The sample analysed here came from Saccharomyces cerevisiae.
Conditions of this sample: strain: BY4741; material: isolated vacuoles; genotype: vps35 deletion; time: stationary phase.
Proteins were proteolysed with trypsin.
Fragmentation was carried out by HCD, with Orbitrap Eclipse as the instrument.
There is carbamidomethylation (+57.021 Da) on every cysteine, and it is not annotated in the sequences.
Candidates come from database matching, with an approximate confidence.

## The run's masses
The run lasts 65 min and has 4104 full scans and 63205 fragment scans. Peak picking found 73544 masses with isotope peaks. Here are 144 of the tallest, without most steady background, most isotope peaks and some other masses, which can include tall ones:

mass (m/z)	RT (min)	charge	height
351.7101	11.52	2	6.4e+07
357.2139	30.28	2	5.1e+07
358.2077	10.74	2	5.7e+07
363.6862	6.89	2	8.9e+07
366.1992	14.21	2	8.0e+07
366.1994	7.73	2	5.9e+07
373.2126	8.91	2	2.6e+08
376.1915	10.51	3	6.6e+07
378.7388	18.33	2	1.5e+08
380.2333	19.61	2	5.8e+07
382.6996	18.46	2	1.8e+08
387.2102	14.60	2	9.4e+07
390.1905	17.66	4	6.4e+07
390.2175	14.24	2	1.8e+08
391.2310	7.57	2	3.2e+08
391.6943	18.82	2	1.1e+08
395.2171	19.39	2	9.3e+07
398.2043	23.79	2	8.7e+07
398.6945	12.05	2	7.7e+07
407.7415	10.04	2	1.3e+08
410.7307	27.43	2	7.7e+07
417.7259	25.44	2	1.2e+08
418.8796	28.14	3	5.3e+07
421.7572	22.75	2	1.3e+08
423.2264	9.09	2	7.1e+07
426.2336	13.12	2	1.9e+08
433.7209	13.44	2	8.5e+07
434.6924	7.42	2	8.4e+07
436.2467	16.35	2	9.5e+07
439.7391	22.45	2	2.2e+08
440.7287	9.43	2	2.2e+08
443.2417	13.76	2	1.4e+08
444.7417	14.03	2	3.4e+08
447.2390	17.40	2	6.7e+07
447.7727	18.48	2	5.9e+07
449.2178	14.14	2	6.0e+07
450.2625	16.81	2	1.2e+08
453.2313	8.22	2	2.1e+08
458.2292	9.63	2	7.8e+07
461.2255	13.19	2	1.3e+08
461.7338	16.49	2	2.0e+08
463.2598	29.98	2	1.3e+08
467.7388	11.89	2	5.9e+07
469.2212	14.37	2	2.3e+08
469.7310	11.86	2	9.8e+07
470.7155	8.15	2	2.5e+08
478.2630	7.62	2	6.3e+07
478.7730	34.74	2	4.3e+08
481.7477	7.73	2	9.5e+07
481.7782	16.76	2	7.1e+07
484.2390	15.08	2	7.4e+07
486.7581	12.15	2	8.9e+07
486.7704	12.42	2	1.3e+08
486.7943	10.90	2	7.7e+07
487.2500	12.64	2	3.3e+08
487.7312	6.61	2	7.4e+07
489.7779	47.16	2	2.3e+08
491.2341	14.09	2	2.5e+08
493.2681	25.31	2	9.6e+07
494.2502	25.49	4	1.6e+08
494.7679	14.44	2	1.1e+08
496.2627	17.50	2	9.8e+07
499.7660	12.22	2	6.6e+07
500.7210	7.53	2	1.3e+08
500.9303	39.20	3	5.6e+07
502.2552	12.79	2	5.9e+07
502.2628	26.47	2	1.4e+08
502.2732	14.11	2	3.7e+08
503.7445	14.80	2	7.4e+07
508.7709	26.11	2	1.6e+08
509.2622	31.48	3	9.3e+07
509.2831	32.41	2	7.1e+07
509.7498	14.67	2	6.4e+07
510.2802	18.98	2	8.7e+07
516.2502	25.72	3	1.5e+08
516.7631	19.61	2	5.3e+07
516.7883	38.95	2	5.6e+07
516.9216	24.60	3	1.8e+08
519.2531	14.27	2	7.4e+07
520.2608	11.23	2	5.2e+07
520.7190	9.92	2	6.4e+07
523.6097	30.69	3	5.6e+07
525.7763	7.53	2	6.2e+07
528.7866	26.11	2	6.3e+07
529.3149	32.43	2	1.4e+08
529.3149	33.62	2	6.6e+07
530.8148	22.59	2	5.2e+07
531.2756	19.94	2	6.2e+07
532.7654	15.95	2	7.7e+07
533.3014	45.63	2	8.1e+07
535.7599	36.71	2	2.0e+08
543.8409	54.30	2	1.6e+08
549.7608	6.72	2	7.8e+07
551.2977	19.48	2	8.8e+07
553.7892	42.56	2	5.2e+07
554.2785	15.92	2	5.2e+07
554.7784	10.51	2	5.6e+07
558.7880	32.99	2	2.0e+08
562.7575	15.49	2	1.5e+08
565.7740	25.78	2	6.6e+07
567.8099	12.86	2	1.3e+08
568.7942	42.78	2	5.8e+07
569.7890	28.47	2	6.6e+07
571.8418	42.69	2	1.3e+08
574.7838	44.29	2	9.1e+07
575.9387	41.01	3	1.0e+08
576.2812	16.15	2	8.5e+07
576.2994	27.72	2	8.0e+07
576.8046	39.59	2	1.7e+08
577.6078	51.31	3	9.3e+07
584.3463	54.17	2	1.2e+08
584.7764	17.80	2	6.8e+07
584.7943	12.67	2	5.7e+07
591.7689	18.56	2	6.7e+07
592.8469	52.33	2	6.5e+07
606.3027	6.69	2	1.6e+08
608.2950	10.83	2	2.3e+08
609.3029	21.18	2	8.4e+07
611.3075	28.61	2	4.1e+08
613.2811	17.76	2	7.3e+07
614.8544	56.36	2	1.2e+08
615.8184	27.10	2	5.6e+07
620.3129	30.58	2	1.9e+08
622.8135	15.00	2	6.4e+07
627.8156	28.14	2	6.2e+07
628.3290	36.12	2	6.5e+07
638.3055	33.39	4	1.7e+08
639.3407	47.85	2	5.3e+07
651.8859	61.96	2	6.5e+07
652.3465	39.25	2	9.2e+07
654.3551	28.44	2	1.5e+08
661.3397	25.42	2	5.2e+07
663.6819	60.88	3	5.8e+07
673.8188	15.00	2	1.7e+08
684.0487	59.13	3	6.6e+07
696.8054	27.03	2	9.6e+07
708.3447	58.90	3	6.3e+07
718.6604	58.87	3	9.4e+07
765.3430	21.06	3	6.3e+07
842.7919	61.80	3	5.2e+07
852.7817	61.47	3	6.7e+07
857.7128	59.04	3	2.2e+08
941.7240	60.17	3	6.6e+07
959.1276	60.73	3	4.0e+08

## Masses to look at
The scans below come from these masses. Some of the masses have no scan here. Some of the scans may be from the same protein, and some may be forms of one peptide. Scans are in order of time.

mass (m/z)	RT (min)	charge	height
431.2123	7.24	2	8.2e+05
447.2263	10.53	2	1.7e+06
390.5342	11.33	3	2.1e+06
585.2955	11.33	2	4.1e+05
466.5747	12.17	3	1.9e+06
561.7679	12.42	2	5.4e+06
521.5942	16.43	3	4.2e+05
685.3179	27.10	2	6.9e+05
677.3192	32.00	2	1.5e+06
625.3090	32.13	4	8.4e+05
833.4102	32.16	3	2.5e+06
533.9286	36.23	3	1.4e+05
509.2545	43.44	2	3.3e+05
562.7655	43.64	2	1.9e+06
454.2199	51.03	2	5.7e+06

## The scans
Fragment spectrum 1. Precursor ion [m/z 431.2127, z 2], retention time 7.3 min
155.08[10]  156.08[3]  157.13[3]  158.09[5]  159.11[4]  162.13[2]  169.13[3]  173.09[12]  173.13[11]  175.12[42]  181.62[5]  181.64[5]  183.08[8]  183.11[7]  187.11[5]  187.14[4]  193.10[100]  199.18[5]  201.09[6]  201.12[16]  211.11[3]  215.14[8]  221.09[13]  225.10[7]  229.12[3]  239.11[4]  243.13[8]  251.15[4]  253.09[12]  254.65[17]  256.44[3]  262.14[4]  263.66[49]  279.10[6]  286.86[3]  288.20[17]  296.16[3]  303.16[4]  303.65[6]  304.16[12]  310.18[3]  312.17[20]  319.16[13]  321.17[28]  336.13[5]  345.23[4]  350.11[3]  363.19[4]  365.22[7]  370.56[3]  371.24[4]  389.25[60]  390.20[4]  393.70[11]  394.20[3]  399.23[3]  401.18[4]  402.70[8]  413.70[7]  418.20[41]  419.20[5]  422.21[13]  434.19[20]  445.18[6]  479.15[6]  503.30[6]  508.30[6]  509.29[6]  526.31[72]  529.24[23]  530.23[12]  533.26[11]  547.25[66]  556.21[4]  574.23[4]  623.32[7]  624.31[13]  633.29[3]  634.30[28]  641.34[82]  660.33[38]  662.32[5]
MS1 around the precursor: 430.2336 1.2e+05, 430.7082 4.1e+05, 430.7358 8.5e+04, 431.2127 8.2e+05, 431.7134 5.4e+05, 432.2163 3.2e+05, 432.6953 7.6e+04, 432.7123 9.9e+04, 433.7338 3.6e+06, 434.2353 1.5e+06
Fragment annotation: [(175.12, "y1 +R"), (288.20, "y2 +I"), (389.25, "y3 +T"), (526.31, "y4 +H"), (263.66, "y4++"), (641.34, "y5 +D"), (321.17, "y5++"), (402.70, "y6++ +Y"), (221.09, "b2 +GY"), (574.23, "b5 +DHT"), (158.09, "y1-NH3"), (371.24, "y3-H2O"), (508.30, "y4-H2O"), (509.29, "y4-NH3"), (254.65, "y4-H2O++"), (623.32, "y5-H2O"), (624.31, "y5-NH3"), (312.17, "y5-H2O++"), (393.70, "y6-H2O++"), (394.20, "y6-NH3++"), (193.10, "a2"), (422.21, "p-H2O++"), (187.14, "int TI-CO"), (215.14, "int TI"), (225.10, "int DH-CO"), (239.11, "int HT"), (253.09, "int DH"), (279.10, "int YD")]
Candidate sequences: {"GYDHTIR": "very high, 99%"}
Source protein: Target of rapamycin complex subunit LST8 (LST8, P41318)

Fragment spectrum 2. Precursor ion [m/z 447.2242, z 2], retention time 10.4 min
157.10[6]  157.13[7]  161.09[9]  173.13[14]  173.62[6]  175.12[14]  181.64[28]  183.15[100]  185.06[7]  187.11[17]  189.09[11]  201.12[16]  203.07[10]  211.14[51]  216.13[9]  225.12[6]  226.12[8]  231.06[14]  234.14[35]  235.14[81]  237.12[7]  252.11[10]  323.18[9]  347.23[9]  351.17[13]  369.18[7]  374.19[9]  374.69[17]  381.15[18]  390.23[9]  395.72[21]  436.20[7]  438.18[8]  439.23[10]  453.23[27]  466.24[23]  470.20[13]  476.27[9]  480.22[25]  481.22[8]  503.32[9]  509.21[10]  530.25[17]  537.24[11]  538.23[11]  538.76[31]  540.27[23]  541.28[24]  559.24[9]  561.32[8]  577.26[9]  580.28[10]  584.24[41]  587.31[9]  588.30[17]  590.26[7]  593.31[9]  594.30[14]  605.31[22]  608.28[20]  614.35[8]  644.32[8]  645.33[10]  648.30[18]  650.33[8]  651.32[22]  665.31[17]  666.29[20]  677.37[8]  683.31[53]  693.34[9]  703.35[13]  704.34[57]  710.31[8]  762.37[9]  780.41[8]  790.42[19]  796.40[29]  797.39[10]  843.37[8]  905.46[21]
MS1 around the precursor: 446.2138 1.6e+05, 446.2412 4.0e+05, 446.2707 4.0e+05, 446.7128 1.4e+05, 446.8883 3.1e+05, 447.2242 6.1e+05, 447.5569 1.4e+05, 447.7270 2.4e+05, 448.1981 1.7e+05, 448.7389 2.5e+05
Fragment annotation: no ion series assigned
Candidate sequences: unknown

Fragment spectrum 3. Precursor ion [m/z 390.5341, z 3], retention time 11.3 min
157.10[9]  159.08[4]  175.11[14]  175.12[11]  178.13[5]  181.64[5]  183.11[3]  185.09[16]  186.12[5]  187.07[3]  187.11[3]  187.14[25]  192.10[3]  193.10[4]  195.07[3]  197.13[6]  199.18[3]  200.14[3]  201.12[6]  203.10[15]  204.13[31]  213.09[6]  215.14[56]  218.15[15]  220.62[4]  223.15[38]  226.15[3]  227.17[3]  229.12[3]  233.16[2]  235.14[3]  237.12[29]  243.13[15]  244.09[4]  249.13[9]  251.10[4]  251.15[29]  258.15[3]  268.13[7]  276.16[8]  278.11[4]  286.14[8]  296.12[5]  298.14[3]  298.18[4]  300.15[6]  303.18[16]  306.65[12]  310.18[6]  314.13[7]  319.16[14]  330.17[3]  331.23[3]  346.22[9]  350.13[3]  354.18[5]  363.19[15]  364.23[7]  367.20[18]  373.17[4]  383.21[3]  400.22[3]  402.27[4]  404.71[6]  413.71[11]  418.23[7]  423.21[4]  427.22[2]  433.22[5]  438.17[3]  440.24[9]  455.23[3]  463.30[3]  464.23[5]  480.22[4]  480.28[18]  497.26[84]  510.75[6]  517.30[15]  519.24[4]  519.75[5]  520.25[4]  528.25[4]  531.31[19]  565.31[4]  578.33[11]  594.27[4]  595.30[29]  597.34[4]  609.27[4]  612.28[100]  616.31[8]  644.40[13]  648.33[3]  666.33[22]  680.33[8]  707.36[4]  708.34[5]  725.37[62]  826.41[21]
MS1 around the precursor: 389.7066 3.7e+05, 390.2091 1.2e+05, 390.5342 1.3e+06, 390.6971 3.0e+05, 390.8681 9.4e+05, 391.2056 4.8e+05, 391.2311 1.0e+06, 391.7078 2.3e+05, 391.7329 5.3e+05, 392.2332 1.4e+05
Fragment annotation: [(175.12, "y1 +R"), (303.18, "y2 +Q"), (440.24, "y3 +H"), (220.62, "y3++"), (497.26, "y4 +G"), (249.13, "y4++"), (612.28, "y5 +D"), (306.65, "y5++"), (725.37, "y6 +L"), (363.19, "y6++"), (826.41, "y7 +T"), (413.71, "y7++"), (464.23, "y8++ +T"), (243.13, "b2 +LE"), (423.21, "y3-NH3"), (594.27, "y5-H2O"), (707.36, "y6-H2O"), (708.34, "y6-NH3"), (354.18, "y6-H2O++"), (404.71, "y7-H2O++"), (455.23, "y8-H2O++"), (519.75, "y9-H2O++"), (520.25, "y9-NH3++"), (427.22, "b4-H2O"), (215.14, "a2"), (175.11, "int TT-CO"), (185.09, "int TT-H2O"), (201.12, "int LD-CO"), (203.10, "int TT"), (229.12, "int LD"), (330.17, "int TLD"), (438.17, "int DGHQ")]
Candidate sequences: {"LETTLDGHQR": "very high, 99%"}
Source protein: Target of rapamycin complex subunit LST8 (LST8, P41318)
Likely interfering peptide: HIIVDGK, 2+, precursor 391.23. Ions: y2 204.13, b2 251.15, y3 319.16, b3 364.23, y4 418.23, b4 463.30, y5 531.31, b5 578.33, y6 644.40

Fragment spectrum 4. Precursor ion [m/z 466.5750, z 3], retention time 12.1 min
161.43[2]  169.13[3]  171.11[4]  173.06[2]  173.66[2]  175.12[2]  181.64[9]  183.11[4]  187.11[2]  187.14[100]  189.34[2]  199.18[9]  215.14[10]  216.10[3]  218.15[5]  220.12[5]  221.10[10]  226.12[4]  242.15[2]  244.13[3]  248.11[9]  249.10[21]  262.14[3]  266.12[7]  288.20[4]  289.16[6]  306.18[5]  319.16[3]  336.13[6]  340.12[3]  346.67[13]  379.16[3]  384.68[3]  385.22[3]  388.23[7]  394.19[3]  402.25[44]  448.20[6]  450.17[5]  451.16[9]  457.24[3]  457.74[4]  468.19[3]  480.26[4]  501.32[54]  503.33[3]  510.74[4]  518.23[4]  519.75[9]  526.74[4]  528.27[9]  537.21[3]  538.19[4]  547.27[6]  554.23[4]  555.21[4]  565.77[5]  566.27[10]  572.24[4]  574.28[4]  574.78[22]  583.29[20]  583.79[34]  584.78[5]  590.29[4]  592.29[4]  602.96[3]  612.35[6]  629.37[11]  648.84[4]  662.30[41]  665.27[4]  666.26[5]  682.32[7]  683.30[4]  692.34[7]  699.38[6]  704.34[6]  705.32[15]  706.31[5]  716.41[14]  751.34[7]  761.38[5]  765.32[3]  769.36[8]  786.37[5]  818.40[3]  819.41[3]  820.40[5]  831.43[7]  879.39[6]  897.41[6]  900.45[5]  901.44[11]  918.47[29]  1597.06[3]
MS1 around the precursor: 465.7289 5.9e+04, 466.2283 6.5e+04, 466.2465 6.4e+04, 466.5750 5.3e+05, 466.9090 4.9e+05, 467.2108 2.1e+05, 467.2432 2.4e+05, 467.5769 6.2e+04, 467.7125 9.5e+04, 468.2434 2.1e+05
Fragment annotation: [(288.20, "y2 +RL"), (402.25, "y3 +N"), (501.32, "y4 +V"), (629.37, "y5 +Q"), (716.41, "y6 +S"), (831.43, "y7 +D"), (918.47, "y8 +S"), (528.27, "y9++ +H"), (592.29, "y10++ +Q"), (648.84, "y11++ +I"), (215.14, "b2 +TI"), (480.26, "b4 +QH"), (682.32, "b6 +SD"), (769.36, "b7 +S"), (897.41, "b8 +Q"), (385.22, "y3-NH3"), (612.35, "y5-NH3"), (699.38, "y6-NH3"), (900.45, "y8-H2O"), (901.44, "y8-NH3"), (519.75, "y9-NH3++"), (583.29, "y10-H2O++"), (583.79, "y10-NH3++"), (751.34, "b7-H2O"), (187.14, "a2"), (216.10, "int SQ"), (242.15, "int IQ"), (266.12, "int QH"), (340.12, "int HSD"), (468.19, "int QHSD")]
Candidate sequences: {"TIQHSDSQVNRL": "very high, 99%"}
Source protein: Target of rapamycin complex subunit LST8 (LST8, P41318)

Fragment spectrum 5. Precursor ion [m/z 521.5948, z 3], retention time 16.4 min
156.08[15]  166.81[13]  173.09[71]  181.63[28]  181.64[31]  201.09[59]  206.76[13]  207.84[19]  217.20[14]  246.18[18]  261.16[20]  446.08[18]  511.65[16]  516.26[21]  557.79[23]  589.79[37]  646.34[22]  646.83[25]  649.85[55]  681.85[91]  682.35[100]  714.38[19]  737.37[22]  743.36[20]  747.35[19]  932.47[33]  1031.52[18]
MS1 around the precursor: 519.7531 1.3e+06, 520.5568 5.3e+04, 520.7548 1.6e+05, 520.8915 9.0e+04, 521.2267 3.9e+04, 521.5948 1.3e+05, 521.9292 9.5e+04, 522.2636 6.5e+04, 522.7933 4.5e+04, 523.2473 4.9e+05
Fragment annotation: no ion series assigned
Candidate sequences: no confident match

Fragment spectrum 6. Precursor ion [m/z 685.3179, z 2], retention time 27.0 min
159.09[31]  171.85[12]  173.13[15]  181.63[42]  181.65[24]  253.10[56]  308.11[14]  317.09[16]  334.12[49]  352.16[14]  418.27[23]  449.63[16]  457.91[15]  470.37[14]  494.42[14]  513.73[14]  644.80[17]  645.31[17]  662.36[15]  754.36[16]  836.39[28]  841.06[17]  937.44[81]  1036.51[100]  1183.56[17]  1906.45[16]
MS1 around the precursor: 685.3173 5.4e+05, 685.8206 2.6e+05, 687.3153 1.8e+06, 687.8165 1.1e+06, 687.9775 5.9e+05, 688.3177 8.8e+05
Fragment annotation: [(418.27, "y4"), (836.39, "y8"), (937.44, "y9 +T"), (1036.51, "y10 +V"), (1183.56, "y11 +M(+15.99)"), (334.12, "b2 +WM(+15.99)"), (645.31, "y6-NH3"), (159.09, "W immonium")]
Candidate sequences: {"WM(+15.99)VTSSEDGTIK": "high, 90%"}
Source protein: Target of rapamycin complex subunit LST8 (LST8, P41318)

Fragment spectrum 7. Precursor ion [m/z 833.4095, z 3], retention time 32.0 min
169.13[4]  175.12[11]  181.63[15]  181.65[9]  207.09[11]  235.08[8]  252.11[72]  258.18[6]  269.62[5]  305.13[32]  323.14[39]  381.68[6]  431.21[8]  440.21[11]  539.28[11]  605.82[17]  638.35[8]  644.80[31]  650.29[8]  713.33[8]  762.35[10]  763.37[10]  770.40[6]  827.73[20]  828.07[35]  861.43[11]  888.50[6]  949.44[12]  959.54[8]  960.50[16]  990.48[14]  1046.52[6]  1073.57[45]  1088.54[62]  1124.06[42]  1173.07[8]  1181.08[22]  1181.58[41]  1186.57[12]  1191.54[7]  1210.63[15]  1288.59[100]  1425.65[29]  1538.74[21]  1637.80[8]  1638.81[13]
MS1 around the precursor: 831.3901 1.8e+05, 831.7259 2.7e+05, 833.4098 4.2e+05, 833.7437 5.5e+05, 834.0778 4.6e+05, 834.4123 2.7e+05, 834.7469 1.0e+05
Fragment annotation: [(175.12, "y1 +R"), (650.29, "y5"), (763.37, "y6 +L"), (949.44, "y8 +GE"), (1191.54, "y10 +NQ"), (1288.59, "y11 +P"), (644.80, "y11++"), (1425.65, "y12 +H"), (713.33, "y12++"), (1538.74, "y13 +I"), (1637.80, "y14 +V"), (990.48, "y17++ +NEV"), (1088.54, "y19++ +PV"), (1124.06, "y20++ +A"), (1181.08, "y21++ +N"), (252.11, "b2 +HN"), (323.14, "b3 +A"), (762.35, "b7"), (381.68, "b7++"), (861.43, "b8 +V"), (431.21, "b8++"), (960.50, "b9 +V"), (1073.57, "b10 +I"), (1210.63, "b11 +H"), (605.82, "b11++"), (235.08, "b2-NH3"), (305.13, "b3-H2O"), (827.73, "p-NH3+++"), (440.21, "int PVNE"), (539.28, "int PVNEV"), (638.35, "int PVNEVV"), (828.07, "p-NH3+++ isotope"), (1181.58, "y21++ isotope"), (1638.81, "y14 isotope")]
Candidate sequences: {"HNAPVNEVVIHPNQGELISCDR": "very high, 99%"}
Source protein: Target of rapamycin complex subunit LST8 (LST8, P41318)

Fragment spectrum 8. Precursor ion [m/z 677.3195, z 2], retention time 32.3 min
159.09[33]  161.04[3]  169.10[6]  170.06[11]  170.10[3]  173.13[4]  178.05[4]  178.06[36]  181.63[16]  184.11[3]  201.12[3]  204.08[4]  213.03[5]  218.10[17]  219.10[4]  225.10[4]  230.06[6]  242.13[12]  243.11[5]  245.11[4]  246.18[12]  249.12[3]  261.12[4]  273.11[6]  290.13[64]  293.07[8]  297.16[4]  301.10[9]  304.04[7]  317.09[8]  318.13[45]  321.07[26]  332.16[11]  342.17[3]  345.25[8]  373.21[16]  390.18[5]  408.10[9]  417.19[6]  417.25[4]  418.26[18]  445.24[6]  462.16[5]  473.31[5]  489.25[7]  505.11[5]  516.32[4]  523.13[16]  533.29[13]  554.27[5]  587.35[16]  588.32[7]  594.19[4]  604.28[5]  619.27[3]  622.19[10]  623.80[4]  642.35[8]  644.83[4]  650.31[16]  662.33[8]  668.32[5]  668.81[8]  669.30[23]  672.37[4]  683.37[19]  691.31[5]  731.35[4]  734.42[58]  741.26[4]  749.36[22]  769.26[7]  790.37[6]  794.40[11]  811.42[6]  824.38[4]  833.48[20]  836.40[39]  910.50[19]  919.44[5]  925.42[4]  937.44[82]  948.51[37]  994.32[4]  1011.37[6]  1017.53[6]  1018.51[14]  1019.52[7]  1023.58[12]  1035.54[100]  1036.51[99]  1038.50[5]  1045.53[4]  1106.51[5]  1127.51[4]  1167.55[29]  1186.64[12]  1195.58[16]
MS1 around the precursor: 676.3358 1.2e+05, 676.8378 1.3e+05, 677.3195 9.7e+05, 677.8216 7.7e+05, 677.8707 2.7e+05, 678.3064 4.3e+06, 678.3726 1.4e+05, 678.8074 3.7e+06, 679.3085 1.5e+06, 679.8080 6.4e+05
Relative to scan 6, the neutral mass is about 16.00 Da lighter. The peaks in common include that scan's y4, y8, y9 and y10. Moved by the same mass: scan 6's b2 to 318.13, y11 to 1167.55.
Fragment annotation: [(418.26, "y4"), (533.29, "y5 +D"), (662.33, "y6 +E"), (749.36, "y7 +S"), (836.40, "y8 +S"), (937.44, "y9 +T"), (1036.51, "y10 +V"), (1167.55, "y11 +M"), (318.13, "b2 +WM"), (417.19, "b3 +V"), (731.35, "y7-H2O"), (1018.51, "y10-H2O"), (290.13, "a2"), (159.09, "W immonium")]
Candidate sequences: {"WMVTSSEDGTIK": "very high, 99%"}
Source protein: Target of rapamycin complex subunit LST8 (LST8, P41318)
Likely interfering peptide: APYLVQPNVPEK, 2+, precursor 677.87. Ions: b2 169.10, b3 332.16, y3 373.21, b6 672.37, y6 683.37, y8 910.50, y9 1023.58, y10 1186.64

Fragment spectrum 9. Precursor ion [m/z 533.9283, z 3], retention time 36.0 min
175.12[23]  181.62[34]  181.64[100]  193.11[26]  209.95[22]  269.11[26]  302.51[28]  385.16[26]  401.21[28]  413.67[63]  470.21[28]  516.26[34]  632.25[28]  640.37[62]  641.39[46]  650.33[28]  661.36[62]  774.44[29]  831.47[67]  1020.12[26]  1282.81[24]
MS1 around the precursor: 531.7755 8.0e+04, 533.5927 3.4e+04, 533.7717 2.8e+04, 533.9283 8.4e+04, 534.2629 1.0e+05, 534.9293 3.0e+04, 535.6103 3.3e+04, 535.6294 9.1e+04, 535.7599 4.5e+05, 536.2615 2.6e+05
Fragment annotation: [(175.12, "y1 +R"), (401.21, "y3 +PE"), (661.36, "y5 +FI"), (774.44, "y6 +L"), (831.47, "y7 +G"), (269.11, "b2 +HM"), (632.25, "b5 +FSE"), (385.16, "b6++ +H"), (413.67, "b7++ +G"), (470.21, "b8++ +L")]
Candidate sequences: {"HMFSEHGLFIPER": "very high, 99%"}
Source protein: Cytoplasmic 60S subunit biogenesis factor REH1 (REH1, Q06709)

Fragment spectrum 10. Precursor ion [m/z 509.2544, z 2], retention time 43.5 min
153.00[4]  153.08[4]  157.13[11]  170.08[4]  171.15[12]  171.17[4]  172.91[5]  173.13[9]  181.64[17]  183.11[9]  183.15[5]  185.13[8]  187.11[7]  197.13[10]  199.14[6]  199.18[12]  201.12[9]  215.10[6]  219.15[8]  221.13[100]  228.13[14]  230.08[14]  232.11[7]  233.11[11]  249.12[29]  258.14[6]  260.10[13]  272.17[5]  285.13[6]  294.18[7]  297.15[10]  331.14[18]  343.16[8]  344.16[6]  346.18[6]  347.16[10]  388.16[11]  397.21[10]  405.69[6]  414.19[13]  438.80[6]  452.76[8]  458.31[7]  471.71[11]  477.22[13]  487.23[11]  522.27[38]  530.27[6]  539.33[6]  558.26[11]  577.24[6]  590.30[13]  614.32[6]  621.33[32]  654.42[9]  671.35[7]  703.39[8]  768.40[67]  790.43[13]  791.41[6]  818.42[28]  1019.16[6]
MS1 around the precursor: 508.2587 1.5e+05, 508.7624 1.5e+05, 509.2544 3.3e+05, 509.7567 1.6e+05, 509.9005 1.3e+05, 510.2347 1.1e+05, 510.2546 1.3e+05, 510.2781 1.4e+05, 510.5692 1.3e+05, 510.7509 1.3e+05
Fragment annotation: [(233.11, "y2 +DV"), (347.16, "y3 +N"), (228.13, "b3 +GAV"), (388.16, "b4 +C"), (487.23, "b5 +V"), (558.26, "b6 +A"), (671.35, "b7 +L"), (215.10, "y2-H2O"), (530.27, "a6")]
Candidate sequences: {"GAVCVALNDV": "high, 90%"}
Source protein: Target of rapamycin complex subunit LST8 (LST8, P41318)

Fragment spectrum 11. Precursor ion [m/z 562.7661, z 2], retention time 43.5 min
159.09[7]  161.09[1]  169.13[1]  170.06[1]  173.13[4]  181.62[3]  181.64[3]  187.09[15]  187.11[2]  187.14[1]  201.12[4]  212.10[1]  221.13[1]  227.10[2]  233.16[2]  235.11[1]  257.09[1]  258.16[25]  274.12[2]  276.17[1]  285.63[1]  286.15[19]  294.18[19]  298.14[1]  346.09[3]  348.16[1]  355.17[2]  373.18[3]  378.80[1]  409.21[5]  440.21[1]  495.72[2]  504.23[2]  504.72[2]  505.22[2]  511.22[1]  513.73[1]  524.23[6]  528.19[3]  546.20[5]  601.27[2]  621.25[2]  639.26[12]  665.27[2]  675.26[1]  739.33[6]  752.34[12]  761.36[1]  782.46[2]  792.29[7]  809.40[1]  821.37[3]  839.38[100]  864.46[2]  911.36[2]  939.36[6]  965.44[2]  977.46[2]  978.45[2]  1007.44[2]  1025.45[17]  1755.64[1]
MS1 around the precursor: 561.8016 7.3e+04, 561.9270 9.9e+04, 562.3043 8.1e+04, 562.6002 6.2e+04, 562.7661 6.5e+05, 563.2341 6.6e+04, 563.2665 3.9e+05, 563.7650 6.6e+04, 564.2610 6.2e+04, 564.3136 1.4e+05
Fragment annotation: [(294.18, "y2 +FK"), (409.21, "y3 +D"), (524.23, "y4 +D"), (639.26, "y5 +D"), (752.34, "y6 +I"), (839.38, "y7 +S"), (1025.45, "y8 +W"), (286.15, "b2 +VW"), (373.18, "b3 +S"), (276.17, "y2-H2O"), (621.25, "y5-H2O"), (821.37, "y7-H2O"), (1007.44, "y8-H2O"), (504.23, "y8-H2O++"), (504.72, "y8-NH3++"), (355.17, "b3-H2O"), (258.16, "a2"), (173.13, "int SI-CO"), (201.12, "int SI"), (274.12, "int WS"), (346.09, "int DDD"), (159.09, "W immonium"), (505.22, "y8-NH3++ isotope")]
Candidate sequences: {"VWSIDDDFK": "very high, 99%"}
Source protein: Target of rapamycin complex subunit LST8 (LST8, P41318)

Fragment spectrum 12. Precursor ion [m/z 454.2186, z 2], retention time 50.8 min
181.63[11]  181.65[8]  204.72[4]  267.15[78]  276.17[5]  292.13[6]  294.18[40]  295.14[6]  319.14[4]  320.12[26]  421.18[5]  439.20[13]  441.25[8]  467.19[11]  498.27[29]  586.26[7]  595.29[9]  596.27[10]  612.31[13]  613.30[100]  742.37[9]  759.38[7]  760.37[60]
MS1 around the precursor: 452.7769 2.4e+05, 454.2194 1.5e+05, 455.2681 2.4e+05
Fragment annotation: no ion series assigned
Candidate sequences: none found

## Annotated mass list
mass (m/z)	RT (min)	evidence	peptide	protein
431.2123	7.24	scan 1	GYDHTIR	LST8
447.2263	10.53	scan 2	unlabelled	-
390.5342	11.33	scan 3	LETTLDGHQR	LST8
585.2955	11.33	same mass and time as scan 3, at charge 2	LETTLDGHQR	LST8
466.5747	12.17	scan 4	TIQHSDSQVNRL	LST8
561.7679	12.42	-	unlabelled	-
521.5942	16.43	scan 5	unlabelled	-
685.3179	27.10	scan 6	WM(+15.99)VTSSEDGTIK	LST8
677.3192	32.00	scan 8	WMVTSSEDGTIK	LST8
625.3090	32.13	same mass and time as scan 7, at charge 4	HNAPVNEVVIHPNQGELISCDR	LST8
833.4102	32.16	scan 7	HNAPVNEVVIHPNQGELISCDR	LST8
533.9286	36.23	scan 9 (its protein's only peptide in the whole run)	HMFSEHGLFIPER	REH1 (rests on one peptide)
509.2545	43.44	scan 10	GAVCVALNDV	LST8
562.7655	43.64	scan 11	VWSIDDDFK	LST8
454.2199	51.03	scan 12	unlabelled	-

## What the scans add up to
- Scans 1, 3, 4, 6, 7, 8, 10 and 11: 7 peptides of Target of rapamycin complex subunit LST8 (LST8, P41318). These scans cover residues 9-15, 27-38, 89-100, 115-136, 233-251 and 294-303 of its 303 residues.